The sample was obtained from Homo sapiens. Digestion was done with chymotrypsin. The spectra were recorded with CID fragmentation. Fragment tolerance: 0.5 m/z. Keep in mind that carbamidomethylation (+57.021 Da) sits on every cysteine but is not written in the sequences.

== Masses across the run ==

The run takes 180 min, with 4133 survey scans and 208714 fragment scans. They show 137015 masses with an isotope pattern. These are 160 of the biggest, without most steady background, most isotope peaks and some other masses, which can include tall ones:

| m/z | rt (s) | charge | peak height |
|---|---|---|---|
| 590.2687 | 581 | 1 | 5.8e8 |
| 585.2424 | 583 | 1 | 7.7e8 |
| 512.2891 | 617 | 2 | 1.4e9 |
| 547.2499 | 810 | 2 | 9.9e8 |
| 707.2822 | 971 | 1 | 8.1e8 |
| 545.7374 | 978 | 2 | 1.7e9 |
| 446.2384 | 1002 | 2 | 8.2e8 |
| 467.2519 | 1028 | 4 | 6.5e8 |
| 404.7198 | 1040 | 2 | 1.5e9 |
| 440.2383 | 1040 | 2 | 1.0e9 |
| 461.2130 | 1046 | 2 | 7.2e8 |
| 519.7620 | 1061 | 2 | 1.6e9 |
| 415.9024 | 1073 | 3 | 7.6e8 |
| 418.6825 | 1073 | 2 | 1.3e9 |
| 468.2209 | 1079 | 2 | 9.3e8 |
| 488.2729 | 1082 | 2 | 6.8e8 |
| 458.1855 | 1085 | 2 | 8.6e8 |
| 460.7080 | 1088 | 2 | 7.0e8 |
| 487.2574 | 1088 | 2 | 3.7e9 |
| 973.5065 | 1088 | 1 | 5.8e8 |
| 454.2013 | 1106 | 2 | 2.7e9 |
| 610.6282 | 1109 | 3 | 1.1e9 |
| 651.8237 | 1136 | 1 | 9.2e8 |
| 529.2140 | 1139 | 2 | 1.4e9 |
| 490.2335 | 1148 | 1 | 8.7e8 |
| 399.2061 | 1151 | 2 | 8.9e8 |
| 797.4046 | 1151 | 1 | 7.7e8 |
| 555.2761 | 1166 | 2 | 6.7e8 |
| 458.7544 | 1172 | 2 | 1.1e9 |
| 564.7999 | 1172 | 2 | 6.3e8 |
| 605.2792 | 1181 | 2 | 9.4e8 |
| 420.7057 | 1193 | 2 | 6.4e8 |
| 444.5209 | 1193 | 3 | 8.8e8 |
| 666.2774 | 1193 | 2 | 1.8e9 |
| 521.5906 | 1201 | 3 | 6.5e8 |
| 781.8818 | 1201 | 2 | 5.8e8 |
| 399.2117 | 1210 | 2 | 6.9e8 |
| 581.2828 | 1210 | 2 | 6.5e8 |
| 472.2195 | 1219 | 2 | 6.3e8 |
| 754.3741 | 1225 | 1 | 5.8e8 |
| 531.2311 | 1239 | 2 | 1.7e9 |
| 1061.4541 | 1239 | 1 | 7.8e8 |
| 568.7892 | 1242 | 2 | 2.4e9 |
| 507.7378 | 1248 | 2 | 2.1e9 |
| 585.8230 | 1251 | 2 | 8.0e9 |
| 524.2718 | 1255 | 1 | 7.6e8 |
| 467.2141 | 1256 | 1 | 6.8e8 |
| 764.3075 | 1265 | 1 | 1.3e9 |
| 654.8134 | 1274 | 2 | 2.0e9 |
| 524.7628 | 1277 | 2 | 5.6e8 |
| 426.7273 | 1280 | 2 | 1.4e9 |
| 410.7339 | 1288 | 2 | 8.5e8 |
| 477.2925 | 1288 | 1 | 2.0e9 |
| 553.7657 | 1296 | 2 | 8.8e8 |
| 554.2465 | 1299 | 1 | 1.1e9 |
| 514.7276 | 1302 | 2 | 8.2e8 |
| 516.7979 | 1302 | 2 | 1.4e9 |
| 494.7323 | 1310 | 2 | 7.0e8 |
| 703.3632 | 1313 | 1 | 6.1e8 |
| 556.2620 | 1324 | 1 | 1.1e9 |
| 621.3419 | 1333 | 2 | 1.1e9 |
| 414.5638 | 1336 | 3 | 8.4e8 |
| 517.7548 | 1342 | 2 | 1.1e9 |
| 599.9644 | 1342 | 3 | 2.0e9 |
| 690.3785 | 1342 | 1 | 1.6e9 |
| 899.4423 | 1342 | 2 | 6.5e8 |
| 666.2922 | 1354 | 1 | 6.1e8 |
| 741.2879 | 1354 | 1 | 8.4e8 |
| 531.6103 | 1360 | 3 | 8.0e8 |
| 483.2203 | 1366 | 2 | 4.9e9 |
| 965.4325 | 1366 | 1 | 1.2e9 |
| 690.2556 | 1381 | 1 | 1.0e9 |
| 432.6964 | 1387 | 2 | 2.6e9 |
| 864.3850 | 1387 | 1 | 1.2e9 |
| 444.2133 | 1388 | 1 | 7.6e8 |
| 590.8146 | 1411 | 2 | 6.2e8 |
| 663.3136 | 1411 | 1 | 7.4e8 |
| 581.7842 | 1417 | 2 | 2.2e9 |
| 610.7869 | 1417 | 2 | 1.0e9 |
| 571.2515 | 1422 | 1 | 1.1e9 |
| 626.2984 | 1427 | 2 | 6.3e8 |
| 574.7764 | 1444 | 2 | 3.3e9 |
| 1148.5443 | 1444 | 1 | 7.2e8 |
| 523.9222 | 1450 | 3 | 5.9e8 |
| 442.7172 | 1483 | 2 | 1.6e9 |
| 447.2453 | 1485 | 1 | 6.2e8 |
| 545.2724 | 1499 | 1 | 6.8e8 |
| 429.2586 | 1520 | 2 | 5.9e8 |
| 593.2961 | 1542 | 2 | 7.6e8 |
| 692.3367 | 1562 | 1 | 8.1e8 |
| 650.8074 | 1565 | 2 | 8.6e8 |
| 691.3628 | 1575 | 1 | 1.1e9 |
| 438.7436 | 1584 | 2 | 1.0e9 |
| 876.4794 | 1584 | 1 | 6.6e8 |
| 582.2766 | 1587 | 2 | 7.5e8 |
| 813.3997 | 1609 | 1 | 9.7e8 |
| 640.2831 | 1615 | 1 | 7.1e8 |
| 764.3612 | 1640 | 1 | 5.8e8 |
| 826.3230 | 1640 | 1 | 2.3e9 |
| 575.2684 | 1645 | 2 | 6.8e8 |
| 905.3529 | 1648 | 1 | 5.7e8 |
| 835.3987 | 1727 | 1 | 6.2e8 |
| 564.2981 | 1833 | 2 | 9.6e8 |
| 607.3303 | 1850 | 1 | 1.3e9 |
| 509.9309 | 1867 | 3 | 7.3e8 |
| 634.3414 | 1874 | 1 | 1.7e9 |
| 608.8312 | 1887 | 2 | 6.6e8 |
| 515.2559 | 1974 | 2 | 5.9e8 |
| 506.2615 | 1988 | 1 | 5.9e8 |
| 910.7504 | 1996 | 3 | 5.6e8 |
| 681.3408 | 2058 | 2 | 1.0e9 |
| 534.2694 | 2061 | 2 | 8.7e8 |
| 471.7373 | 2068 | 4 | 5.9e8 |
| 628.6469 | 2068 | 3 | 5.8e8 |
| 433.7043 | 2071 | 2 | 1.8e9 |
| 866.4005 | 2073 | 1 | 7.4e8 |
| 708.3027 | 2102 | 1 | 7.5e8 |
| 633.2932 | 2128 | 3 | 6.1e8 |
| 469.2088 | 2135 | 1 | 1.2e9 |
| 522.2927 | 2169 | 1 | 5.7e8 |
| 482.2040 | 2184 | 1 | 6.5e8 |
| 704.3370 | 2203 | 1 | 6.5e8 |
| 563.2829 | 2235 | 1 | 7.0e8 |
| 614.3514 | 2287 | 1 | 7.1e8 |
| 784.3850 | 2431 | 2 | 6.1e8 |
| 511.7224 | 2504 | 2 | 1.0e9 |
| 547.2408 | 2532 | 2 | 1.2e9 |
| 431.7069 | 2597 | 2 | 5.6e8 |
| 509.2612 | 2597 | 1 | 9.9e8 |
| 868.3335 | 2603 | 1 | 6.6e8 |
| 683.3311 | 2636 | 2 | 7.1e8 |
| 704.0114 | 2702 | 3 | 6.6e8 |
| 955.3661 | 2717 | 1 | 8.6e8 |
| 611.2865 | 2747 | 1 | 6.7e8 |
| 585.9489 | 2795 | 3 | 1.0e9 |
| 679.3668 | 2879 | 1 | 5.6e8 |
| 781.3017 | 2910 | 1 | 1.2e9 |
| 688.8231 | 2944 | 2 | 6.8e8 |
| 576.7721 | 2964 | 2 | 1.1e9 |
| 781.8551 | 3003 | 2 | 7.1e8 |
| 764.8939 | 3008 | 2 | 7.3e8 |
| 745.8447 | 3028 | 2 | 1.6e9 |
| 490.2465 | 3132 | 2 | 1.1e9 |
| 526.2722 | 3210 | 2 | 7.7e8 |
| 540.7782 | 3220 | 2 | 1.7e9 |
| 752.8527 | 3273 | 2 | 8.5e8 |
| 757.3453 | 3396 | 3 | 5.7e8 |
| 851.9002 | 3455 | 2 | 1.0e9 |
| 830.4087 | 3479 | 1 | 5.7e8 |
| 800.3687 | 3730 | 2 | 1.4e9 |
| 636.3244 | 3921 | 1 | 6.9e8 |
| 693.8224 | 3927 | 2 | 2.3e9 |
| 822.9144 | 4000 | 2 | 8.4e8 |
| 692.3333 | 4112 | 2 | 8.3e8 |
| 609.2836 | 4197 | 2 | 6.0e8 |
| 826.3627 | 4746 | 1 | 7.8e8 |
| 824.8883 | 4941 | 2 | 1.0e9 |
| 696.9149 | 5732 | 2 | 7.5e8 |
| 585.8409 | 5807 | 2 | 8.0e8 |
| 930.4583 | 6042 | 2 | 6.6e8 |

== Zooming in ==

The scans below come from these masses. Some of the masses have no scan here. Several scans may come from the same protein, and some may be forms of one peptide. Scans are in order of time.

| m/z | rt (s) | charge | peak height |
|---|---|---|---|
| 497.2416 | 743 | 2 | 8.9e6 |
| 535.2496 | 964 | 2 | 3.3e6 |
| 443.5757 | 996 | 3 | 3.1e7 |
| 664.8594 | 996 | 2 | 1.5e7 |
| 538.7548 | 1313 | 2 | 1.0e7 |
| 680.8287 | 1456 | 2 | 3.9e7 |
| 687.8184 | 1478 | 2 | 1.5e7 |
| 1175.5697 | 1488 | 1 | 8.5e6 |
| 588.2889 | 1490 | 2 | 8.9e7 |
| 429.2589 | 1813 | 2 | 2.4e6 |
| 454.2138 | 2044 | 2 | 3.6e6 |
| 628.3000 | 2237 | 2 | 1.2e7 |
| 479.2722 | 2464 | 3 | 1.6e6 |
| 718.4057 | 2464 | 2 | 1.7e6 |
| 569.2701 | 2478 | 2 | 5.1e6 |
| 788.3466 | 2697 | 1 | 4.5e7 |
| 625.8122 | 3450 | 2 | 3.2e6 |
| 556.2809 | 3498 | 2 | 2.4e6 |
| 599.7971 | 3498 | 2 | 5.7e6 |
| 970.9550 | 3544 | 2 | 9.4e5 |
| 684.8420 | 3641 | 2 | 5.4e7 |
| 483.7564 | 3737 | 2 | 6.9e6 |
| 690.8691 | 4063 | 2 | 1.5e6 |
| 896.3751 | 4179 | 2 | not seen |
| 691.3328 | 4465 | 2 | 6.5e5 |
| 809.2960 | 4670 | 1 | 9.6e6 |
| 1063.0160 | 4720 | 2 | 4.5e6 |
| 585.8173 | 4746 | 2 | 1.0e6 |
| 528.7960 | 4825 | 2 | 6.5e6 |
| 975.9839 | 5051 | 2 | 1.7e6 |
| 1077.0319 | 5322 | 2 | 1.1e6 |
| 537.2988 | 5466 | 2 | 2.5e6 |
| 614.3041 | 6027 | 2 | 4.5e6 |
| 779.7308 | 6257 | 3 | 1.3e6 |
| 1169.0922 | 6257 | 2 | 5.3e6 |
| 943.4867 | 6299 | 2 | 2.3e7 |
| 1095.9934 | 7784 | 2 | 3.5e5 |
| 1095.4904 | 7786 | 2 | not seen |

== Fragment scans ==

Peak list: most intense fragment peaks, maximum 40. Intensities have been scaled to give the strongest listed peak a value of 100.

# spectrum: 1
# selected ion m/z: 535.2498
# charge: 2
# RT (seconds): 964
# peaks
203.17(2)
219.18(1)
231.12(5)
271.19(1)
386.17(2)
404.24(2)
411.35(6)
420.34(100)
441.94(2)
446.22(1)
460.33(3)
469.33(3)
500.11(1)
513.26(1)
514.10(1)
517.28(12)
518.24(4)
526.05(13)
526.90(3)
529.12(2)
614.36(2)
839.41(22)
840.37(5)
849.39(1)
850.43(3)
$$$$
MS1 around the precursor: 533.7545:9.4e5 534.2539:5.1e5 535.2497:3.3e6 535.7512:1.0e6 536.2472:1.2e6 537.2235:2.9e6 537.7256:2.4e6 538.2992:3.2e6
Peak assignments:
- y9, 839.41
- y9++, 420.34
- b2 +TE, 231.12
- b6, 513.26
- a2, 203.17
- parent-H2O++, 526.05
- y9 isotope, 840.37
Sequence: TEPGAGQTHTA
Probability: 85%

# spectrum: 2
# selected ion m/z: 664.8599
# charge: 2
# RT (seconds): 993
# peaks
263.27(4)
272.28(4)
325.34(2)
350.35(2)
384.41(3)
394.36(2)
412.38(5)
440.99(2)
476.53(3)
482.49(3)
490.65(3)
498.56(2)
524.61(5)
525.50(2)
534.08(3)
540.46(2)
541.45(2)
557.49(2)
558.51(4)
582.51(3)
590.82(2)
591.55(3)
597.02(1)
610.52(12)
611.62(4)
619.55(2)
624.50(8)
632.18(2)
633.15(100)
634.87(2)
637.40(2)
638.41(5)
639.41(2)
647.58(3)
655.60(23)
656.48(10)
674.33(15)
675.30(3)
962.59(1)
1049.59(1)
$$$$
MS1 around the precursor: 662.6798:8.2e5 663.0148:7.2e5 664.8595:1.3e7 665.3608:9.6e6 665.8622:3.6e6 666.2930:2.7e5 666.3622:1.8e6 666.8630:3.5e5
Peak assignments:
- y2 +PM[+15.9949], 263.27
- y6, 674.33
- b3 +KVR, 384.41
- b4 +R, 540.46
- b5 +D, 655.60
- b10++, 582.51
- b5-H2O, 637.40
- b5-NH3, 638.41
- b5-NH3 isotope, 639.41
- b5 isotope, 656.48
- y6 isotope, 675.30
Sequence: KVRRDPQVSPM[+15.9949]
Probability: 95%

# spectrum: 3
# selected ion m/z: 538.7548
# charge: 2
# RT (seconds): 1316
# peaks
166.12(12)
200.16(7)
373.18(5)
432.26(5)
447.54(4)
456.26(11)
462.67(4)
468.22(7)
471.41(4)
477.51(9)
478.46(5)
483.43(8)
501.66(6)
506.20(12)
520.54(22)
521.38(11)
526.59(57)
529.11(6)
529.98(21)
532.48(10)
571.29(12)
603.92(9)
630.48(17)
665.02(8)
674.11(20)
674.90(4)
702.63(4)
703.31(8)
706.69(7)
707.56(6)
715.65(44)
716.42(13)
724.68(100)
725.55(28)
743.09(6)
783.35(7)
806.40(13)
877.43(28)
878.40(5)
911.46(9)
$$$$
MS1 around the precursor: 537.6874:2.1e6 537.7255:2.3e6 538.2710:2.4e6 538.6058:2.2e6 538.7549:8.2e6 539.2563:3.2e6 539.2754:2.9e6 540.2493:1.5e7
Peak assignments:
- y1 +F, 166.12
- y4 +PDK, 506.20
- y8, 806.40
- y9 +A, 877.43
- b2 +AQ, 200.16
- b6, 456.26
- b7 +D, 571.29
- b9 +PD, 783.35
- b10 +K, 911.46
- parent-H2O++, 529.98
- y9 isotope, 878.40
Sequence: AQAGGADPDKF
Probability: 99%

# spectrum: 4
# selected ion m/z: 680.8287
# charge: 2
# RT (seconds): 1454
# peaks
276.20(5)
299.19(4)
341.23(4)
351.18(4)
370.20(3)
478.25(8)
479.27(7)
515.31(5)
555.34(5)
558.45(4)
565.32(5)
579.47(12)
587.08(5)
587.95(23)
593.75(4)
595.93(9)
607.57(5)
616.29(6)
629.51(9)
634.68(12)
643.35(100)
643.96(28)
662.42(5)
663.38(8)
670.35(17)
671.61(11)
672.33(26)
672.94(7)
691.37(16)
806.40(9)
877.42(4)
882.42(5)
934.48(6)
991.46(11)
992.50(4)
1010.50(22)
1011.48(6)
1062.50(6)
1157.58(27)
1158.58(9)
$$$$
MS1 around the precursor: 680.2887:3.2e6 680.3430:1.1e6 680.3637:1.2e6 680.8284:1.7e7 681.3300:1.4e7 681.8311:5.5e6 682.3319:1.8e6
Peak assignments:
- y3 +FQG, 351.18
- y4 +K, 479.27
- y6 +PD, 691.37
- y7 +D, 806.40
- y8 +A, 877.42
- y9 +G, 934.48
- y10 +G, 991.46
- y11 +A, 1062.50
- y12++ +Q, 595.93
- b3 +VAQ, 299.19
- b4 +A, 370.20
- b7 +GGA, 555.34
- b8 +D, 670.35
- b10 +PD, 882.42
- b11 +K, 1010.50
- b12 +F, 1157.58
- b12++, 579.47
- b13++ +Q, 643.35
- parent-H2O++, 671.61
- b11 isotope, 1011.48
- b12 isotope, 1158.58
Sequence: VAQAGGADPDKFQG
Probability: 99%

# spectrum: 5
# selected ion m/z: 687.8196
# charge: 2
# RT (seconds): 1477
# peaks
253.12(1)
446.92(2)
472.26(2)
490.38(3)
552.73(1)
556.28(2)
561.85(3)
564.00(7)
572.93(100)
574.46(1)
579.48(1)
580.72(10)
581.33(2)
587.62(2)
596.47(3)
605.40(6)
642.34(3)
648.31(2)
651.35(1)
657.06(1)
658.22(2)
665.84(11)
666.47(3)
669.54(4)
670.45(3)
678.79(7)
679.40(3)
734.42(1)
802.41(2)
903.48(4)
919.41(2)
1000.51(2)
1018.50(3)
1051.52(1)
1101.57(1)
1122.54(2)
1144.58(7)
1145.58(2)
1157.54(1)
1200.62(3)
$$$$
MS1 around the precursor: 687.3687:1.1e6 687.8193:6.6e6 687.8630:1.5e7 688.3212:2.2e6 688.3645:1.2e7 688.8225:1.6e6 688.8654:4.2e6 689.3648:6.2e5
Peak assignments:
- y2 +SF, 253.12
- y9, 919.41
- y12 +PGA, 1144.58
- y12++, 572.93
- b11, 1051.52
- b12 +A, 1122.54
- b12++, 561.85
- b13++ +S, 605.40
- parent-H2O++, 678.79
- y12 isotope, 1145.58
Sequence: TEPGAGQTHTAASF
Probability: 99%

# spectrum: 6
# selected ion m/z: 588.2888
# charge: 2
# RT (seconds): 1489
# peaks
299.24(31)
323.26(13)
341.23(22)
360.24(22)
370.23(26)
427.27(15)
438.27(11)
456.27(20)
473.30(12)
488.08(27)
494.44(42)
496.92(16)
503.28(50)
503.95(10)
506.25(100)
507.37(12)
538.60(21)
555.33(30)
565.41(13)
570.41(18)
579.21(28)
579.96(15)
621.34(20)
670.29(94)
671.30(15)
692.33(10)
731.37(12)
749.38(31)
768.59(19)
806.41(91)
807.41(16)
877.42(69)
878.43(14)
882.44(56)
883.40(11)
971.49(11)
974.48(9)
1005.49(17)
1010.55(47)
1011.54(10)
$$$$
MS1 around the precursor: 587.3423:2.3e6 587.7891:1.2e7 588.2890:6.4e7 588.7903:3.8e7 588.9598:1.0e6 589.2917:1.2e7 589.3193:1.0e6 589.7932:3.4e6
Relative to scan 3, this peptide measures about 99.07 Da heavier. The peaks in common include scan 3's y4, y8 and y9. Shifted by that mass: that scan's b2 to 299.24 (b3 here), b6 to 555.33 (b7 here), b7 to 670.29 (b8 here), b9 to 882.44 (b10 here), b10 to 1010.55 (b11 here).
Peak assignments:
- y4, 506.25
- y5 +D, 621.34
- y6 +A, 692.33
- y7 +G, 749.38
- y8 +G, 806.41
- y9 +A, 877.42
- y10 +Q, 1005.49
- y10++, 503.28
- b3 +VAQ, 299.24
- b4 +A, 370.23
- b5 +G, 427.27
- b7 +GA, 555.33
- b8 +D, 670.29
- b10 +PD, 882.44
- b11 +K, 1010.55
- y7-H2O, 731.37
- a6, 456.27
- parent-H2O++, 579.21
- y4 isotope, 507.37
- b8 isotope, 671.30
- y8 isotope, 807.41
- y9 isotope, 878.43
- b10 isotope, 883.40
- b11 isotope, 1011.54
Sequence: VAQAGGADPDKF
Probability: 99%

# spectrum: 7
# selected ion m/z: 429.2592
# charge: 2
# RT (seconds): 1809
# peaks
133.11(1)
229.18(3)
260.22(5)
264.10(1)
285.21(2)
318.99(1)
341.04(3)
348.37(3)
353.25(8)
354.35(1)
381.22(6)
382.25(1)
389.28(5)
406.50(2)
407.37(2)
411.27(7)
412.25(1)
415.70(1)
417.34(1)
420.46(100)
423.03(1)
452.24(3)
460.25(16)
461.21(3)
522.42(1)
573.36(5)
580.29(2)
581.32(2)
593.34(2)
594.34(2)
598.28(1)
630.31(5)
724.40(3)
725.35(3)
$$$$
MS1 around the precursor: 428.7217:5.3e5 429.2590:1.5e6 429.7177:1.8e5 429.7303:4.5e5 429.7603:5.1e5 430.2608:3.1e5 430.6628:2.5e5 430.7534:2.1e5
Peak assignments:
- y2 +LK, 260.22
- y3 +E, 389.28
- y4 +A, 460.25
- y5 +I, 573.36
- b6, 598.28
- b4-NH3, 381.22
- b5-NH3, 452.24
- parent-H2O++, 420.46
- b4-NH3 isotope, 382.25
- y4 isotope, 461.21
Sequence: QGVIAELK
Probability: 99%

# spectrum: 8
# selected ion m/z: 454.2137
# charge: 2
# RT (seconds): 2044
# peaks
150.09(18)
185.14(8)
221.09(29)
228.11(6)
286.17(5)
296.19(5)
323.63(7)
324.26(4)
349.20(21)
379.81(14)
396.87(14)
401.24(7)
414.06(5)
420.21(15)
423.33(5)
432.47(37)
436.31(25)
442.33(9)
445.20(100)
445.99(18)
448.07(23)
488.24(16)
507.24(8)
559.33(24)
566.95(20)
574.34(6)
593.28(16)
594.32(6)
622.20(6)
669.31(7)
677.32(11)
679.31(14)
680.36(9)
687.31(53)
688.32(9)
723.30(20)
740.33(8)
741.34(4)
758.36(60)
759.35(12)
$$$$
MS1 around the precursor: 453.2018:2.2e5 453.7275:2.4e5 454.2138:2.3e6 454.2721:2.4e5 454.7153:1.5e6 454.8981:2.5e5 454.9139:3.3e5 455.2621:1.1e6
Peak assignments:
- y1 +M, 150.09
- y2 +A, 221.09
- y3 +Q, 349.20
- y4 +A, 420.21
- y5 +S, 507.24
- y6 +D, 622.20
- y7 +T, 723.30
- b2 +AI, 185.14
- b3 +T, 286.17
- b4 +D, 401.24
- b5 +S, 488.24
- b6 +A, 559.33
- b7 +Q, 687.31
- b8 +A, 758.36
- b7-H2O, 669.31
- b8-H2O, 740.33
- parent-H2O++, 445.20
- b7 isotope, 688.32
- b8 isotope, 759.35
Sequence: AITDSAQAM
Probability: 99%

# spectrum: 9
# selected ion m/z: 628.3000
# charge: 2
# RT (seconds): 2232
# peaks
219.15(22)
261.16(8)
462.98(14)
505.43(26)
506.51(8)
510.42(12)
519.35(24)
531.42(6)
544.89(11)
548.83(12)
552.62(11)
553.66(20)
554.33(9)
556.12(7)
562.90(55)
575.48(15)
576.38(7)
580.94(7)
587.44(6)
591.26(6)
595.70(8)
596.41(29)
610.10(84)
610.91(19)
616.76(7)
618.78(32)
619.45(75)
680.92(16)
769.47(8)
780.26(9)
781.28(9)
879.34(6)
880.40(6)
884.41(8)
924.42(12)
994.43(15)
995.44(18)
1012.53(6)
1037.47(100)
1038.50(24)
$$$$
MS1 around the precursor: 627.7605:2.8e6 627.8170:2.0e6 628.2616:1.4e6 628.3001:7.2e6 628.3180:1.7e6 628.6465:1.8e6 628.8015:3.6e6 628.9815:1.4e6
Peak assignments:
- y2 +SL, 219.15
- y7, 769.47
- y8 +D, 884.41
- y9 +Q, 1012.53
- b9, 924.42
- b9++, 462.98
- b10 +I, 1037.47
- b10++, 519.35
- b11++ +S, 562.90
- y9-H2O, 994.43
- y9-NH3, 995.44
- parent-H2O++, 619.45
- b10 isotope, 1038.50
Sequence: SGVQDGHQDISL
Probability: 99%

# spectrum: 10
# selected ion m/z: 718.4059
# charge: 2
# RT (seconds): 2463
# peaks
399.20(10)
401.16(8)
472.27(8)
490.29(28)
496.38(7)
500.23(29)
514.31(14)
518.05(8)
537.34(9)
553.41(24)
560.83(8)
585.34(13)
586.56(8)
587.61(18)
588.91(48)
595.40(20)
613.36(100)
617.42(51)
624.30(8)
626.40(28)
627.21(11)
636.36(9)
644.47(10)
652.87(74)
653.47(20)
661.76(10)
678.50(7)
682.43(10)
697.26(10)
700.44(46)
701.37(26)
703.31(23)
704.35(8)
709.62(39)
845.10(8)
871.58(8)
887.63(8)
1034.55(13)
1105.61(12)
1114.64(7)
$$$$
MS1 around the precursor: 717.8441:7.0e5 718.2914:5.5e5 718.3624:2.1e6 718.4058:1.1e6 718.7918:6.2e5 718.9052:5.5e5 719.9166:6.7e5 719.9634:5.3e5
Peak assignments:
- y9, 871.58
- y11 +NE, 1114.64
- y12++ +H, 626.40
- b6, 678.50
- b9 +RTV, 1034.55
- b10 +A, 1105.61
- b10++, 553.41
- b11++ +A, 588.91
- a5, 537.34
- b12++ or y12-H2O++, 617.42
- b13++ or y13-H2O++, 652.87
- parent-H2O++, 709.62
Sequence: LAHNEIRTVAAGAL
Probability: 99%

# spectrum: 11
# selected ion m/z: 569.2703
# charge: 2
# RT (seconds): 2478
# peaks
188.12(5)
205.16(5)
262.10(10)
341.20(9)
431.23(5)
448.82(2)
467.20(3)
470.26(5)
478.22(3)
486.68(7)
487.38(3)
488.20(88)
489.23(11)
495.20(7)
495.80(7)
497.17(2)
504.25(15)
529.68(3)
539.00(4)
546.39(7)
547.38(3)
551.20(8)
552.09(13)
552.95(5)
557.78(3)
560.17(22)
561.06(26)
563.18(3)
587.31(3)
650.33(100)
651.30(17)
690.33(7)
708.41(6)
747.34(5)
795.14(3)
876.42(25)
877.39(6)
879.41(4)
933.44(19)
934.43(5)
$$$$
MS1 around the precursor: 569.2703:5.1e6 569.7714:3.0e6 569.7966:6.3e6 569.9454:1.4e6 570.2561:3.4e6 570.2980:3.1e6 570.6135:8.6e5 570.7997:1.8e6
Peak assignments:
- y1 +W, 205.16
- y2 +G, 262.10
- y4 +PE, 488.20
- y5 +V, 587.31
- b5, 551.20
- b6 +V, 650.33
- b7 +P, 747.34
- b8 +E, 876.42
- b9 +G, 933.44
- y1-NH3, 188.12
- y4-H2O, 470.26
- parent-H2O++, 560.17
- y4 isotope, 489.23
- b6 isotope, 651.30
- b8 isotope, 877.39
Sequence: GQVHEVPEGW
Probability: 99%

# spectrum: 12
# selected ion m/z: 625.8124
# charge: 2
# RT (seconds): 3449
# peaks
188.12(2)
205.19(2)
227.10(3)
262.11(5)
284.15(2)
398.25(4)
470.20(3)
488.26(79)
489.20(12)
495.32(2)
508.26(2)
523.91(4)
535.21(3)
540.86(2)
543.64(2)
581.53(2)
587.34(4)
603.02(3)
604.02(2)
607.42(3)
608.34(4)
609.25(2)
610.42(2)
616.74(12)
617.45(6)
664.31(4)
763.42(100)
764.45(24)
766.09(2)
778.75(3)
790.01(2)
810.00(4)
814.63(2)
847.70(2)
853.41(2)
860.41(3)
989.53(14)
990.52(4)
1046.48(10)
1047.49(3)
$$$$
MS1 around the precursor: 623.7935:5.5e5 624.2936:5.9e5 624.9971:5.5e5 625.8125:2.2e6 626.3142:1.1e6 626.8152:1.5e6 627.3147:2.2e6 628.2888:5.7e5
Compared with scan 11, the neutral mass is about 113.08 Da heavier. The peaks in common include scan 11's y1, y2, y4 and y5. Shifted by that mass: scan 11's b5 to 664.31 (b6 here), b6 to 763.42 (b7 here), b7 to 860.41 (b8 here), b8 to 989.53 (b9 here), b9 to 1046.48 (b10 here).
Peak assignments:
- y1 +W, 205.19
- y2 +G, 262.11
- y4 +PE, 488.26
- y5 +V, 587.34
- y7 +HE, 853.41
- b4, 398.25
- b5 +H, 535.21
- b6 +E, 664.31
- b7 +V, 763.42
- b8 +P, 860.41
- b9 +E, 989.53
- b10 +G, 1046.48
- b10++, 523.91
- y4-H2O, 470.20
- parent-H2O++, 616.74
- y4 isotope, 489.20
- b7 isotope, 764.45
- b9 isotope, 990.52
- b10 isotope, 1047.49
Sequence: LGQVHEVPEGW
Probability: 99%

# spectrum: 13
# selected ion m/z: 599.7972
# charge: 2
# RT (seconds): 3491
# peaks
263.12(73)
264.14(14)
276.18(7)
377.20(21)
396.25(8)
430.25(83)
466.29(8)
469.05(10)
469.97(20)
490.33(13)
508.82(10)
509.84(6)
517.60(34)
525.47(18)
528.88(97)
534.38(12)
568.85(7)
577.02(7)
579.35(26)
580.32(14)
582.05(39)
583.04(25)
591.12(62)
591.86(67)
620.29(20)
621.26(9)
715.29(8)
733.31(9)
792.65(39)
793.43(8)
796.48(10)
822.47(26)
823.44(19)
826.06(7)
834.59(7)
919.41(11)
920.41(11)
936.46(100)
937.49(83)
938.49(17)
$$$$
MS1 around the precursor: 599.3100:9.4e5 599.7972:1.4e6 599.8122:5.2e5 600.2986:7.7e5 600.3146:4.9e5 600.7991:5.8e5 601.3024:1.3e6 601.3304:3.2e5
Peak assignments:
- y2 +PF, 263.12
- y3 +N, 377.20
- y5 +NE, 620.29
- y6 +I, 733.31
- b4, 466.29
- b5 +I, 579.35
- b7 +NE, 822.47
- b8 +N, 936.46
- y6-H2O, 715.29
- b8-NH3, 919.41
- parent-H2O++, 591.12
- y5 isotope, 621.26
Sequence: SHLQINENPF
Probability: 90%

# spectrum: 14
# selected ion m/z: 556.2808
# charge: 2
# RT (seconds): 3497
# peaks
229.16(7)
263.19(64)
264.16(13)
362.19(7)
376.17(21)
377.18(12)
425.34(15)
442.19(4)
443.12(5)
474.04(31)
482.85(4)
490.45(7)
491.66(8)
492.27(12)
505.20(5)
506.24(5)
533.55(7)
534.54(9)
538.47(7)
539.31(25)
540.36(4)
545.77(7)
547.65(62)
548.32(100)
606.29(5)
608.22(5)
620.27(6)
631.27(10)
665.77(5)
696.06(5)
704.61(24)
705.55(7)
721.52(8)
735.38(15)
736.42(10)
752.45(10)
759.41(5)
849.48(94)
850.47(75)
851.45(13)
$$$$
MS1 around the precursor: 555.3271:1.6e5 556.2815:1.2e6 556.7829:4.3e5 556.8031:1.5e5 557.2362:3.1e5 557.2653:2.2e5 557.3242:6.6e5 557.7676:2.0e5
Against scan 13, this peptide measures about 87.03 Da lighter. The two peak together, so the shorter may have broken off the longer in the ion source. Shared peaks include that scan's y2, y3 and y5. Moved by the same mass: scan 13's b5 to 492.27 (b4 here), b7 to 735.38 (b6 here), b8 to 849.48 (b7 here).
Peak assignments:
- y2 +PF, 263.19
- y3 +N, 377.18
- y4 +E, 506.24
- y5 +N, 620.27
- b4, 492.27
- b5 +N, 606.29
- b6 +E, 735.38
- b7 +N, 849.48
- b7++, 425.34
- b8++ +P, 474.04
- b3-NH3, 362.19
- parent-H2O++, 547.65
Sequence: HLQINENPF
Probability: 99%

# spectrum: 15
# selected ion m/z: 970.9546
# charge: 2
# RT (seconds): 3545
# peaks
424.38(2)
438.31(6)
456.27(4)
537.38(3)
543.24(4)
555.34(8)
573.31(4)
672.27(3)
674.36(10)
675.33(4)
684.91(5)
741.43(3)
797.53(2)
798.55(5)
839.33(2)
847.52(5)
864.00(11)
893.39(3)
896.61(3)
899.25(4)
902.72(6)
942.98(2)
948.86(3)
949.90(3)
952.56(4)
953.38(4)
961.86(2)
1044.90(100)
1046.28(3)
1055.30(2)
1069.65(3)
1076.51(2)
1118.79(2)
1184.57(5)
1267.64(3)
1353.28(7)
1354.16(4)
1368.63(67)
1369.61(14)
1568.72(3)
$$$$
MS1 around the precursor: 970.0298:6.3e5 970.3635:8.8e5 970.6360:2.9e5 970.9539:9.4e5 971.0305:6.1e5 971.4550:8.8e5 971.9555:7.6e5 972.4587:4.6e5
Peak assignments:
- y6, 672.27
- y8 +NI, 899.25
- y12, 1368.63
- y12++, 684.91
- y13++ +I, 741.43
- y14 +S, 1568.72
- b6, 573.31
- b6-H2O, 555.34
- parent-H2O++, 961.86
- y12 isotope, 1369.61
Sequence: TTAVSIPEQDNIACTSPH
Probability: 90%

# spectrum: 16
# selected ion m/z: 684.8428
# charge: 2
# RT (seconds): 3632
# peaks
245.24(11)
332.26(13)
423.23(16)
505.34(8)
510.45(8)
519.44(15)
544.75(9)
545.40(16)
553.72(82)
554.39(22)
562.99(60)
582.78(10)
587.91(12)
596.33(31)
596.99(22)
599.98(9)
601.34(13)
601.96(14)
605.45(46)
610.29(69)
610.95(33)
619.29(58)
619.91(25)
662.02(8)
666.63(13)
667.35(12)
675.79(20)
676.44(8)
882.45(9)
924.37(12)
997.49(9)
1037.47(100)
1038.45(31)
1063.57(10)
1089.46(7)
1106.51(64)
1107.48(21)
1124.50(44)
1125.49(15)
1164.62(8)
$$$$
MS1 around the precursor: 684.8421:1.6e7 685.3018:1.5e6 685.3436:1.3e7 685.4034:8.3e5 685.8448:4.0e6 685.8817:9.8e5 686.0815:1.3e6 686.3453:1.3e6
Compared with scan 9, this peptide measures about 113.09 Da heavier. Recurring here: that scan's b9, b10 and b10++. Shifted by that mass, divided by the ion's charge: that scan's b11++ to 619.29 (b12++ here), y2 to 332.26 (y3 here), y7 to 882.45 (y8 here), y8 to 997.49 (y9 here).
Peak assignments:
- y2 +LL, 245.24
- y3 +S, 332.26
- y8, 882.45
- y9 +D, 997.49
- b9, 924.37
- b10 +I, 1037.47
- b10++, 519.44
- b11 +S, 1124.50
- b12++ +L, 619.29
- b10-H2O++, 510.45
- b11-H2O, 1106.51
- b11++ or y10++, 562.99
- parent-H2O++, 675.79
- b10 isotope, 1038.45
Sequence: SGVQDGHQDISLL
Probability: 99%

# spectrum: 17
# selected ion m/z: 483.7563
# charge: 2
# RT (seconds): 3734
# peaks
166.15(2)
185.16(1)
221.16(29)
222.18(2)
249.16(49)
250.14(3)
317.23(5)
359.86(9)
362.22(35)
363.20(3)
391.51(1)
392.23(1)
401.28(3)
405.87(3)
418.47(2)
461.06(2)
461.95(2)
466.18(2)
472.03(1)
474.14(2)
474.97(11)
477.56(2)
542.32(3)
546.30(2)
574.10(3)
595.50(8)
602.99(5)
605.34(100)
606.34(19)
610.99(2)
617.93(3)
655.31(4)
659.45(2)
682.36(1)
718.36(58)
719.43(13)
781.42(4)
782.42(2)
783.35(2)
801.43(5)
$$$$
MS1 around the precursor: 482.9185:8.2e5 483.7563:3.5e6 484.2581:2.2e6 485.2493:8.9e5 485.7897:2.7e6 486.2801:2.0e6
Peak assignments:
- y5, 605.34
- y6 +I, 718.36
- y6++, 359.86
- b2 +TF, 249.16
- b3 +I, 362.22
- b7, 801.43
- a2, 221.16
- parent-H2O++, 474.97
- b3 isotope, 363.20
- y5 isotope, 606.34
- y6 isotope, 719.43
Sequence: TFIPRDAF
Probability: 75%

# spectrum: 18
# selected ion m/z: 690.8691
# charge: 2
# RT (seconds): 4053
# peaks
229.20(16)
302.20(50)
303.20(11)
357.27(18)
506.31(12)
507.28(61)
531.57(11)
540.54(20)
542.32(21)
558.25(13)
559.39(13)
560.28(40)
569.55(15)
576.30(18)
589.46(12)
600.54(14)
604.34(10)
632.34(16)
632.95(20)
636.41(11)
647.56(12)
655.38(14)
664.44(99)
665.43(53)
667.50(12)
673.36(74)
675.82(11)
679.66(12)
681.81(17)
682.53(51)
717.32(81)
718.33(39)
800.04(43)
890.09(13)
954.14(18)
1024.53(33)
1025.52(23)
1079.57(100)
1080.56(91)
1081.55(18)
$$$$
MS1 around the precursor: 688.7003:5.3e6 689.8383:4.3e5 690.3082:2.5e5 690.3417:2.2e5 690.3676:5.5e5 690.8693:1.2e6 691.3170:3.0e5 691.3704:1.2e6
Peak assignments:
- y3 +PSV, 302.20
- y7, 717.32
- y10 +PPL, 1024.53
- y12++ +RL, 647.56
- b3 +SRL, 357.27
- b6 +PPL, 664.44
- b10, 1079.57
- b10++, 540.54
- b12++ +PS, 632.34
- a6, 636.41
- parent-H2O++, 681.81
- b6 isotope, 665.43
- y7 isotope, 718.33
- y10 isotope, 1025.52
Sequence: SRLPPLPCSAPSV
Probability: 90%

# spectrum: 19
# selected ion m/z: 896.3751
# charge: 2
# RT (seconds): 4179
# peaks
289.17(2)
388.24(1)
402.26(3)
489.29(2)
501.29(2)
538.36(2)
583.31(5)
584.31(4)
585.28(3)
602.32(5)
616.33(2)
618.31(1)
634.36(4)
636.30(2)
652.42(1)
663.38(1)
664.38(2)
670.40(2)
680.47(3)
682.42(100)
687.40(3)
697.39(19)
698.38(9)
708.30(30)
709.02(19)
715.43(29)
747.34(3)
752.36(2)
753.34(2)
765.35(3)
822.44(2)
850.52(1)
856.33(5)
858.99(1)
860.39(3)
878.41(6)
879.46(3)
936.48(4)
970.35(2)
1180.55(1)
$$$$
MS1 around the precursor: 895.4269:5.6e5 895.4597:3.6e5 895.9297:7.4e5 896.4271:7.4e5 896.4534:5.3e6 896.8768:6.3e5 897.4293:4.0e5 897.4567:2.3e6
Compared with scan 13, this peptide measures about 593.16 Da heavier. Shared peaks include that scan's b7 and b8. Shifted by that mass: scan 13's y2 to 856.33 (y7 here).
Peak assignments:
- y7, 856.33
- b7, 822.44
- b8 +N, 936.48
- b10 +PF, 1180.55
Sequence: SHLQINENPFDCTCG
Probability: 90%

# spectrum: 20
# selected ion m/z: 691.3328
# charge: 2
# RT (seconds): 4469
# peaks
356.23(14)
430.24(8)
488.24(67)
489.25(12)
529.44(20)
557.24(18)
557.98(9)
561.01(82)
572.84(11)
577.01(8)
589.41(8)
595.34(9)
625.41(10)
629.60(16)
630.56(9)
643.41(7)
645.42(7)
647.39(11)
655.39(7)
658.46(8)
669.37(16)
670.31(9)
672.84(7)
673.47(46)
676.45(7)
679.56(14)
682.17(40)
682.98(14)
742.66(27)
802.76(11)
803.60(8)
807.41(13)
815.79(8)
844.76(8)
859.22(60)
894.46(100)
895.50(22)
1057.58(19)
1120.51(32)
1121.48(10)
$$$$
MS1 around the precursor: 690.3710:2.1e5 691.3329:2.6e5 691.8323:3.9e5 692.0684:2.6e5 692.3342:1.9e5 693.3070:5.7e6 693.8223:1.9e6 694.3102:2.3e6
Compared with scan 12, this peptide measures about 131.04 Da heavier. Shared peaks include that scan's y4. Shifted by that mass, divided by the ion's charge: that scan's b4 to 529.44 (b5 here), b7 to 894.46 (b8 here), b9 to 1120.51 (b10 here), b10++ to 589.41 (b11++ here).
Peak assignments:
- y4, 488.24
- b4, 430.24
- b5 +V, 529.44
- b8 +HEV, 894.46
- b10 +PE, 1120.51
- b10++, 561.01
- b11++ +G, 589.41
- parent-H2O++, 682.17
- y4 isotope, 489.25
- b8 isotope, 895.50
- b10 isotope, 1121.48
Sequence: MLGQVHEVPEGW
Probability: 99%

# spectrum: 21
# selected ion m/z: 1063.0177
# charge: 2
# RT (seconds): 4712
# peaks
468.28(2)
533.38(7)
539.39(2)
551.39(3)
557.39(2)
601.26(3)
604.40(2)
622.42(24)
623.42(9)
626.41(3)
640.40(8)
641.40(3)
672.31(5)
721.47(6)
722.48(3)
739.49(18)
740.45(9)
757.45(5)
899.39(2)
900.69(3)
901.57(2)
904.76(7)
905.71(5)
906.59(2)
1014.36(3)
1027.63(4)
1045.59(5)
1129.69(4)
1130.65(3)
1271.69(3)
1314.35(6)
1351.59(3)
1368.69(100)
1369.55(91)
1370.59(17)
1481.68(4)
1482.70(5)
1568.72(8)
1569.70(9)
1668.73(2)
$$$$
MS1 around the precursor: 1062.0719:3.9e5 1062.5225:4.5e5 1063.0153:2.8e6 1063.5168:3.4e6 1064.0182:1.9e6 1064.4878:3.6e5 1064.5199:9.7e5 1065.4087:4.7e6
Relative to scan 15, this peptide measures about 184.13 Da heavier. Recurring here: that scan's y6, y8, y12 and y14. Moved by the same mass: scan 15's b6 to 757.45 (b8 here).
Peak assignments:
- y5, 601.26
- y6 +A, 672.31
- y8 +NI, 899.39
- y9 +D, 1014.36
- y11 +EQ, 1271.69
- y12 +P, 1368.69
- y13 +I, 1481.68
- y14 +S, 1568.72
- y19++, 1027.63
- b6, 557.39
- b8 +SI, 757.45
- y12-NH3, 1351.59
- b6-H2O, 539.39
- b7-H2O, 626.41
- b8-H2O, 739.49
- b8-H2O isotope, 740.45
- y12 isotope, 1369.55
- y14 isotope, 1569.70
Sequence: ALTTAVSIPEQDNIACTSPH
Probability: 90%

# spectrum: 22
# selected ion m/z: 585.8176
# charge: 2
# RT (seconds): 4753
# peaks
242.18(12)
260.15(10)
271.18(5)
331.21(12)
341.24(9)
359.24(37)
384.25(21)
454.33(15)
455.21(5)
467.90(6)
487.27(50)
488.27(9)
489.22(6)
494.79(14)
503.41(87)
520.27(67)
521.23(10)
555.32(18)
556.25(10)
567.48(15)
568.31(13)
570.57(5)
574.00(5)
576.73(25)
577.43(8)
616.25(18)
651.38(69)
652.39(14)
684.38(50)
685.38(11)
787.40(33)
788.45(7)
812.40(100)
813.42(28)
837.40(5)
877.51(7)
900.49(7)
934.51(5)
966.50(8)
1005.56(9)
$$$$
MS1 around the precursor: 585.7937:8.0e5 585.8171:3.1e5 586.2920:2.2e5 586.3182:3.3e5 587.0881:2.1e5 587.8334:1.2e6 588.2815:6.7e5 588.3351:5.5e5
Peak assignments:
- y5, 520.27
- y8 +PGL, 787.40
- y9 +L, 900.49
- b2 +NR, 271.18
- b3 +L, 384.25
- b6 +PGL, 651.38
- b8 +PE, 877.51
- b9 +G, 934.51
- b9++, 467.90
- b10 +A, 1005.56
- b10++, 503.41
- parent-H2O++, 576.73
- y5 isotope, 521.23
- b6 isotope, 652.39
- y8 isotope, 788.45
Sequence: NRLPGLPEGAF
Probability: 99%

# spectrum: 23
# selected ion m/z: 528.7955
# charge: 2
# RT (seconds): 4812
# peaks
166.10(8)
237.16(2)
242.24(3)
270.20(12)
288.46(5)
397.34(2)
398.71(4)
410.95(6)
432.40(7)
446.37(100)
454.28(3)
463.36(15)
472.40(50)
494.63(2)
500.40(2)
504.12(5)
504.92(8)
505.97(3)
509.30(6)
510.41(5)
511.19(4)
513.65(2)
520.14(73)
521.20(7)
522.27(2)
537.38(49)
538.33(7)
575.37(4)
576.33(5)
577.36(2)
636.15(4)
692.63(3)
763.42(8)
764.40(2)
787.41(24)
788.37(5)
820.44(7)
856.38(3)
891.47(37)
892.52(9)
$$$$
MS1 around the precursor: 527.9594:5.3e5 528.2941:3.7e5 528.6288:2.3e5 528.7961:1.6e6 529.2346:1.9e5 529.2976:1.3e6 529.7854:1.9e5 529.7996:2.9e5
Compared with scan 22, the neutral mass is about 114.04 Da lighter. Recurring here: scan 22's y8. Moved by the same mass: scan 22's b3 to 270.20 (b2 here), b6 to 537.38 (b5 here), b8 to 763.42 (b7 here), b9 to 820.44 (b8 here), b10 to 891.47 (b9 here).
Peak assignments:
- y1 +F, 166.10
- y2 +A, 237.16
- y8, 787.41
- b2 +RL, 270.20
- b5 +PGL, 537.38
- b7 +PE, 763.42
- b8 +G, 820.44
- b9 +A, 891.47
- b9++, 446.37
- a2, 242.24
- a5, 509.30
- b5 isotope, 538.33
- b7 isotope, 764.40
- y8 isotope, 788.37
- b9 isotope, 892.52
Sequence: RLPGLPEGAF
Probability: 99%

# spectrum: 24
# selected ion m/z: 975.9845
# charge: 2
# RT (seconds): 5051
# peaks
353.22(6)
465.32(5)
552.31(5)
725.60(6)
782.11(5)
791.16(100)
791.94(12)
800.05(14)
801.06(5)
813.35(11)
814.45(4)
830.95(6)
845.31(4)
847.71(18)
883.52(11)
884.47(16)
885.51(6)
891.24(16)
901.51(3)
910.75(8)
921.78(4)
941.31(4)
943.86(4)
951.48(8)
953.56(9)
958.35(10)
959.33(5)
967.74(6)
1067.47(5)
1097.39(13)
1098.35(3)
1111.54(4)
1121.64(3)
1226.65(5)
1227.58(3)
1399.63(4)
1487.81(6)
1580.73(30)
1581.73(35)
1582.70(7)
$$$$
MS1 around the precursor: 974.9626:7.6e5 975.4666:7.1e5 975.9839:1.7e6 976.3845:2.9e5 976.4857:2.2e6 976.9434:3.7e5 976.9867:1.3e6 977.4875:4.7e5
Peak assignments:
- y4, 465.32
- y5 +S, 552.31
- y7 +CT, 813.35
- y8 +A, 884.47
- y10 +NI, 1111.54
- y11 +D, 1226.65
- y14 +PEQ, 1580.73
- y14++, 791.16
- y15++ +I, 847.71
- y16++ +S, 891.24
- b7, 725.60
- b10 +DNI, 1067.47
- b13 +ACT, 1399.63
- b17++, 910.75
- b4-H2O, 353.22
- b11-NH3, 1121.64
- y7 isotope, 814.45
- y8 isotope, 885.51
- y11 isotope, 1227.58
- y14 isotope, 1581.73
Sequence: AVSIPEQDNIACTSPHVL
Probability: 99%

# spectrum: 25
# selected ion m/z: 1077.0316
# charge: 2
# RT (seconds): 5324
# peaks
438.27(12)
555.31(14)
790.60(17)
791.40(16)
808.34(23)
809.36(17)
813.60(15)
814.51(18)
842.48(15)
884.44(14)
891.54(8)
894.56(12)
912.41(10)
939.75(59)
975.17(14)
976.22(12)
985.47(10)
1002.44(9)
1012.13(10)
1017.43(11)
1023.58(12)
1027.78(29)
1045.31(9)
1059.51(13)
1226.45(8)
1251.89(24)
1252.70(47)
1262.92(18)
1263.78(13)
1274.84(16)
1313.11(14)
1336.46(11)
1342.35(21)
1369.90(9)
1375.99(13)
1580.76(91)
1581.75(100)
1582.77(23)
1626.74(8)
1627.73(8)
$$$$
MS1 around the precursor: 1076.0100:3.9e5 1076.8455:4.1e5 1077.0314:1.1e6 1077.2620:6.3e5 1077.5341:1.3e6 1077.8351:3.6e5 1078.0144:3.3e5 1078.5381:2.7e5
Relative to scan 24, this peptide measures about 202.09 Da heavier. Shared peaks include that scan's y7, y8, y11 and y14.
Peak assignments:
- y7, 813.60
- y8 +A, 884.44
- y11 +DNI, 1226.45
- y14 +PEQ, 1580.76
- b6-H2O, 555.31
- b12-NH3, 1252.70
- y14 isotope, 1581.75
Sequence: TTAVSIPEQDNIACTSPHVL
Probability: 90%

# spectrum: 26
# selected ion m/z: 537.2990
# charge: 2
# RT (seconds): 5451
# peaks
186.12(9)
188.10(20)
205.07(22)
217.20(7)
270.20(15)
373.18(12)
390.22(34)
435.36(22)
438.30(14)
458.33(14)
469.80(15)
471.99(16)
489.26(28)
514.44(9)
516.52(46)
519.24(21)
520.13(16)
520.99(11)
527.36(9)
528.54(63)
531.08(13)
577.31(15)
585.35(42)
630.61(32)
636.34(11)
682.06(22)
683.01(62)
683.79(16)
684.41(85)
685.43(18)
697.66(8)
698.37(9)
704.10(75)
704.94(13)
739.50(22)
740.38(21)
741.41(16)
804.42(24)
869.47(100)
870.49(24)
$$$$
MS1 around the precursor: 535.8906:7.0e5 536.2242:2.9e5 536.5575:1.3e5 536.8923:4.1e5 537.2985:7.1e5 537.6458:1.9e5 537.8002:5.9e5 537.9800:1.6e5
Peak assignments:
- y1 +W, 205.07
- y3 +GQ, 390.22
- y4 +V, 489.26
- y5 +F, 636.34
- y7 +PA, 804.42
- b2 +RL, 270.20
- b4 +PA, 438.30
- b5 +F, 585.35
- b6 +V, 684.41
- b8 +GQ, 869.47
- b8++, 435.36
- y1-NH3, 188.10
- y3-NH3, 373.18
- parent-H2O++, 528.54
- b6 isotope, 685.43
- b8 isotope, 870.49
Sequence: RLPAFVGQW
Probability: 99%

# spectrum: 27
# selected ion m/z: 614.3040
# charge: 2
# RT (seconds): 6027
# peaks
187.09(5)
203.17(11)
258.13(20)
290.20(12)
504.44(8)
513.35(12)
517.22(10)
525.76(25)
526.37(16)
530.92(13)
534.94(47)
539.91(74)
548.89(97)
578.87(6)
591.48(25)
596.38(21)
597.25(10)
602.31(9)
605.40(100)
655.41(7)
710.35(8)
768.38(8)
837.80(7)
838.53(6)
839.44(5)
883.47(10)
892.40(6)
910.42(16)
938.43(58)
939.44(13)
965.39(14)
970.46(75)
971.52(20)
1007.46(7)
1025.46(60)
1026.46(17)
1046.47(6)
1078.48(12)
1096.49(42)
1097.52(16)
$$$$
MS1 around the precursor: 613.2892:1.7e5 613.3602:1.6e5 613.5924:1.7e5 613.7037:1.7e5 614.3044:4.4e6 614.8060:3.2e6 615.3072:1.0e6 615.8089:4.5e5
Peak assignments:
- y2 +AL, 203.17
- y3 +S, 290.20
- y6 +HN[+0.9840]L, 655.41
- y7 +L, 768.38
- y8 +D, 883.47
- y9 +S, 970.46
- y10++ +W, 578.87
- b2 +AW, 258.13
- b6, 710.35
- b8 +N[+0.9840]L, 938.43
- b9 +S, 1025.46
- b9++, 513.35
- b10 +A, 1096.49
- b10++, 548.89
- b9-H2O, 1007.46
- b10-H2O, 1078.48
- a8, 910.42
- parent-H2O++, 605.40
- b8 isotope, 939.44
- y9 isotope, 971.52
- b9 isotope, 1026.46
- b10 isotope, 1097.52
Sequence: AWSDLHN[+0.9840]LSAL
Probability: 95%

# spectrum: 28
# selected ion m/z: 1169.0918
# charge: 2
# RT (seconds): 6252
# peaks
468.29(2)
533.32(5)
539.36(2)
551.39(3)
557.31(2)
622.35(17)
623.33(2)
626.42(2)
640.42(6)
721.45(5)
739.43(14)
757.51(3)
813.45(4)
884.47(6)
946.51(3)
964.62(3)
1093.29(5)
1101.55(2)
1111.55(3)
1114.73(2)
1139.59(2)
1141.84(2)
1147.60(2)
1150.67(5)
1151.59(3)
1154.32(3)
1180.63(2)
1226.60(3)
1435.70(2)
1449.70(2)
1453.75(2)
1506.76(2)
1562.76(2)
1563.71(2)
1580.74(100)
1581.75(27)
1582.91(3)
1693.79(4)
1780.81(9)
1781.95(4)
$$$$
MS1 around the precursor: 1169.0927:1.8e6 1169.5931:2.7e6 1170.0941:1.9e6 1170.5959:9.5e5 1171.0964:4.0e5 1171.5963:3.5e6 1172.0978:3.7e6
Relative to scan 25, this peptide measures about 184.12 Da heavier. The peaks in common include that scan's y7, y8 and y14.
Peak assignments:
- y7, 813.45
- y8 +A, 884.47
- y14, 1580.74
- y15 +I, 1693.79
- y16 +S, 1780.81
- b6, 557.31
- b8 +SI, 757.51
- b14, 1453.75
- y14-H2O, 1562.76
- b6-H2O, 539.36
- b7-H2O, 626.42
- b8-H2O, 739.43
- b14-H2O, 1435.70
- b15-H2O, 1506.76
- y14 isotope, 1581.75
- y16 isotope, 1781.95
Sequence: ALTTAVSIPEQDNIACTSPHVL
Probability: 90%

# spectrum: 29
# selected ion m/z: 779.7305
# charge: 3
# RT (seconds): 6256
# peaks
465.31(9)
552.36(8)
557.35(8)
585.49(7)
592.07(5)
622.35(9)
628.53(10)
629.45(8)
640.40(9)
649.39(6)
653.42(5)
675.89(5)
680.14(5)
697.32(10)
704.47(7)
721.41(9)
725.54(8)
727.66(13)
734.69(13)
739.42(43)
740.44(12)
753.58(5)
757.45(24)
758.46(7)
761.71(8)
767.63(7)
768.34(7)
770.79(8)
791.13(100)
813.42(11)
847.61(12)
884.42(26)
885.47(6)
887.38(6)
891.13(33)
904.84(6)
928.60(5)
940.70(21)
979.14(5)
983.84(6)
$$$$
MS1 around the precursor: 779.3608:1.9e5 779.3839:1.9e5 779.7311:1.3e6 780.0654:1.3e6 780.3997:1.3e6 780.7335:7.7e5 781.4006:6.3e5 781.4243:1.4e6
Same neutral mass as scan 28, at another charge and at about the same time. The peaks in common include that scan's b6, b8, y7 and y8.
Peak assignments:
- y4, 465.31
- y5 +S, 552.36
- y6 +T, 653.42
- y7 +C, 813.42
- y8 +A, 884.42
- y14++, 791.13
- y15++ +I, 847.61
- y16++ +S, 891.13
- y17++ +V, 940.70
- b6, 557.35
- b8 +SI, 757.45
- b14++, 727.66
- b8-H2O, 739.42
- b8-H2O isotope, 740.44
- b8 isotope, 758.46
- y8 isotope, 885.47
Sequence: ALTTAVSIPEQDNIACTSPHVL
Probability: 90%

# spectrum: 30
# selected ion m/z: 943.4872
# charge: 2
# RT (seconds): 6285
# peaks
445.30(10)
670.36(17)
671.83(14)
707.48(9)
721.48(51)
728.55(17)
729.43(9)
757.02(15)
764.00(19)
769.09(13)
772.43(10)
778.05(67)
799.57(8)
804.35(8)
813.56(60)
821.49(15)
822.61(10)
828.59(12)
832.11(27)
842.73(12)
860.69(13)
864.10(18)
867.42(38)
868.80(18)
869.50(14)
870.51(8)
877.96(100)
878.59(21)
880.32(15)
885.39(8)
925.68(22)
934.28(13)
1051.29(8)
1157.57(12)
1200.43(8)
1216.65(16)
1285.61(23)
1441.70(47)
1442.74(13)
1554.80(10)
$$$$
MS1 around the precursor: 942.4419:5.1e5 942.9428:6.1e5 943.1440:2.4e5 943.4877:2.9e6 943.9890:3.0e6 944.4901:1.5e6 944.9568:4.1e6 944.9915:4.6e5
Against scan 4, this peptide measures about 525.32 Da heavier. The peaks in common include scan 4's b8 and b12. Moved by the same mass: that scan's y6 to 1216.65 (y11 here).
Peak assignments:
- y4, 445.30
- y11, 1216.65
- b8, 670.36
- b12, 1157.57
- b13 +Q, 1285.61
- b14++ +G, 671.83
- b15 +V, 1441.70
- b16 +I, 1554.80
- b16++, 778.05
- b17++ +A, 813.56
- b18++ +E, 877.96
- b15++ or y14-H2O++, 721.48
- parent-H2O++, 934.28
- b15 isotope, 1442.74
Sequence: VAQAGGADPDKFQGVIAEL
Probability: 90%

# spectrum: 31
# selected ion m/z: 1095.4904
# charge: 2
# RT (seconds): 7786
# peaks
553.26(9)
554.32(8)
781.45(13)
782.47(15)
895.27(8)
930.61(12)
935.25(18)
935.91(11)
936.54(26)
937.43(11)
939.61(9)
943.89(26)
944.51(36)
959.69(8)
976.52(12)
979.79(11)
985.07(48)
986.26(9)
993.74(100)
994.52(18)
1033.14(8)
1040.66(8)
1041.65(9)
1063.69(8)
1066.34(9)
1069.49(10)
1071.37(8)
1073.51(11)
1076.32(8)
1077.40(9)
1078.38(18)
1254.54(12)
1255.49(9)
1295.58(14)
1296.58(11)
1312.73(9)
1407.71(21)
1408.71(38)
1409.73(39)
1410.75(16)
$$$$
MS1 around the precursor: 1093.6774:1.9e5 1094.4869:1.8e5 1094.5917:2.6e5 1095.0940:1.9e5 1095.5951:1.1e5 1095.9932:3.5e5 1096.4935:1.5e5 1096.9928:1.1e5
Peak assignments:
- y7, 895.27
- y10 +PFD, 1254.54
- b8, 936.54
- b11 +PFD, 1295.58
- b17++, 993.74
- b8 isotope, 937.43
- y10 isotope, 1255.49
- b11 isotope, 1296.58
Sequence: SHLQINENPFDCTCGIVW
Probability: 90%

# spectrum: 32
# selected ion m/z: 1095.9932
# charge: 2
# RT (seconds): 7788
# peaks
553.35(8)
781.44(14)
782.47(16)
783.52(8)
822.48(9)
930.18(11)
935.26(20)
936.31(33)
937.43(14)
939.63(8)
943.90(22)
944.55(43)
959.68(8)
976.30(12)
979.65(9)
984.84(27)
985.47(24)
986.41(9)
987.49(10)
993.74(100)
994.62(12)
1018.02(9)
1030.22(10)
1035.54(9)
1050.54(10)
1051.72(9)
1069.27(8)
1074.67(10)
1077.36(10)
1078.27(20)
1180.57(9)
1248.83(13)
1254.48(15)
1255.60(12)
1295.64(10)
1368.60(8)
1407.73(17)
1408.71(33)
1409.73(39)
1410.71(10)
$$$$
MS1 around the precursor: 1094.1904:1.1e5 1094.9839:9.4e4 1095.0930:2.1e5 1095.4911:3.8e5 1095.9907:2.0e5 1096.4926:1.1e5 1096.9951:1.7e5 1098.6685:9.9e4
Peak assignments:
- y10, 1254.48
- y11 +N, 1368.60
- b7, 822.48
- b8 +N, 936.31
- b10 +PF, 1180.57
- b11 +D, 1295.64
- b17++, 993.74
- b8 isotope, 937.43
- y10 isotope, 1255.60
Sequence: SHLQINENPFDCTCGIVW via the M+1 peak
Probability: 90%

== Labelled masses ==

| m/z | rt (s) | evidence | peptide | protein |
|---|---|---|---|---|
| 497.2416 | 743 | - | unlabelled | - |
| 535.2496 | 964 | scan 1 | TEPGAGQTHTA | COL18A1 |
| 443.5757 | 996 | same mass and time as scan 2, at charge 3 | KVRRDPQVSPM[+15.9949] | COL18A1 |
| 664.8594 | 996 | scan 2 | KVRRDPQVSPM[+15.9949] | COL18A1 |
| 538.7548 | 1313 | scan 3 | AQAGGADPDKF | COL18A1 |
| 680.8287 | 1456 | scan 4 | VAQAGGADPDKFQG | COL18A1 |
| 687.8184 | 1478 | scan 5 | TEPGAGQTHTAASF | COL18A1 |
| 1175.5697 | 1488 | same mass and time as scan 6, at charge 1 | VAQAGGADPDKF | COL18A1 |
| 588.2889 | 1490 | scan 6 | VAQAGGADPDKF | COL18A1 |
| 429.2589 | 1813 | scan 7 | QGVIAELK | COL18A1 |
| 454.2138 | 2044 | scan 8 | AITDSAQAM | COL18A1 |
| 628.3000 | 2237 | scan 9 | SGVQDGHQDISL | COL18A1 |
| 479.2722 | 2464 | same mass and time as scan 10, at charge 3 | LAHNEIRTVAAGAL | ISLR |
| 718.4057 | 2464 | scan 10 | LAHNEIRTVAAGAL | ISLR |
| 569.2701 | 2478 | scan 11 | GQVHEVPEGW | COL18A1 |
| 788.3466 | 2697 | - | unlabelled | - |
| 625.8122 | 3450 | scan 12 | LGQVHEVPEGW | COL18A1 |
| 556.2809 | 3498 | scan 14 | HLQINENPF | ISLR |
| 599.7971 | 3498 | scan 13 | SHLQINENPF | ISLR |
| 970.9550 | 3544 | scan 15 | TTAVSIPEQDNIACTSPH | ISLR |
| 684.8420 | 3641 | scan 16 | SGVQDGHQDISLL | COL18A1 |
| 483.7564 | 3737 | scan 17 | TFIPRDAF (uncertain) | ISLR, if the peptide is right |
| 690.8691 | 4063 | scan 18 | SRLPPLPCSAPSV | ISLR |
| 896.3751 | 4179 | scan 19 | SHLQINENPFDCTCG | ISLR |
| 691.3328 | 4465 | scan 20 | MLGQVHEVPEGW | COL18A1 |
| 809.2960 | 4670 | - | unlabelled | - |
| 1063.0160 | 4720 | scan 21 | ALTTAVSIPEQDNIACTSPH | ISLR |
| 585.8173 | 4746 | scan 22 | NRLPGLPEGAF | ISLR |
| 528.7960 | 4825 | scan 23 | RLPGLPEGAF | ISLR |
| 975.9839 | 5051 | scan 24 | AVSIPEQDNIACTSPHVL | ISLR |
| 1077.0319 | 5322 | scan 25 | TTAVSIPEQDNIACTSPHVL | ISLR |
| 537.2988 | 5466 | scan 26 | RLPAFVGQW | COL18A1 |
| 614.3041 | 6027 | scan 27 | AWSDLHN[+0.9840]LSAL | ISLR |
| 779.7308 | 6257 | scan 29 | ALTTAVSIPEQDNIACTSPHVL | ISLR |
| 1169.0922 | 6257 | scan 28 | ALTTAVSIPEQDNIACTSPHVL | ISLR |
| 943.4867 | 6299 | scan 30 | VAQAGGADPDKFQGVIAEL | COL18A1 |
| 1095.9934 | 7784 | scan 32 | SHLQINENPFDCTCGIVW via the M+1 peak | ISLR |
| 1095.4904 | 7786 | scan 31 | SHLQINENPFDCTCGIVW | ISLR |

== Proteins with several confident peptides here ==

- Scans 1, 2, 3, 4, 5, 6, 7, 8, 9, 11, 12, 16, 20, 26 and 30: 15 peptides of Collagen alpha-1(XVIII) chain (COL18A1, P39060). These scans cover residues 525-533, 541-553, 555-577, 620-649 and 1454-1465 of its 1754 residues.
- Scans 10, 13, 14, 15, 18, 19, 21, 22, 23, 24, 25, 27, 28, 29, 31 and 32: 14 peptides of Immunoglobulin superfamily containing leucine-rich repeat protein (ISLR, O14498). These scans cover residues 60-70, 81-94, 114-124, 173-190, 195-216 and 222-234 of its 428 residues. Scan 17 may belong here too.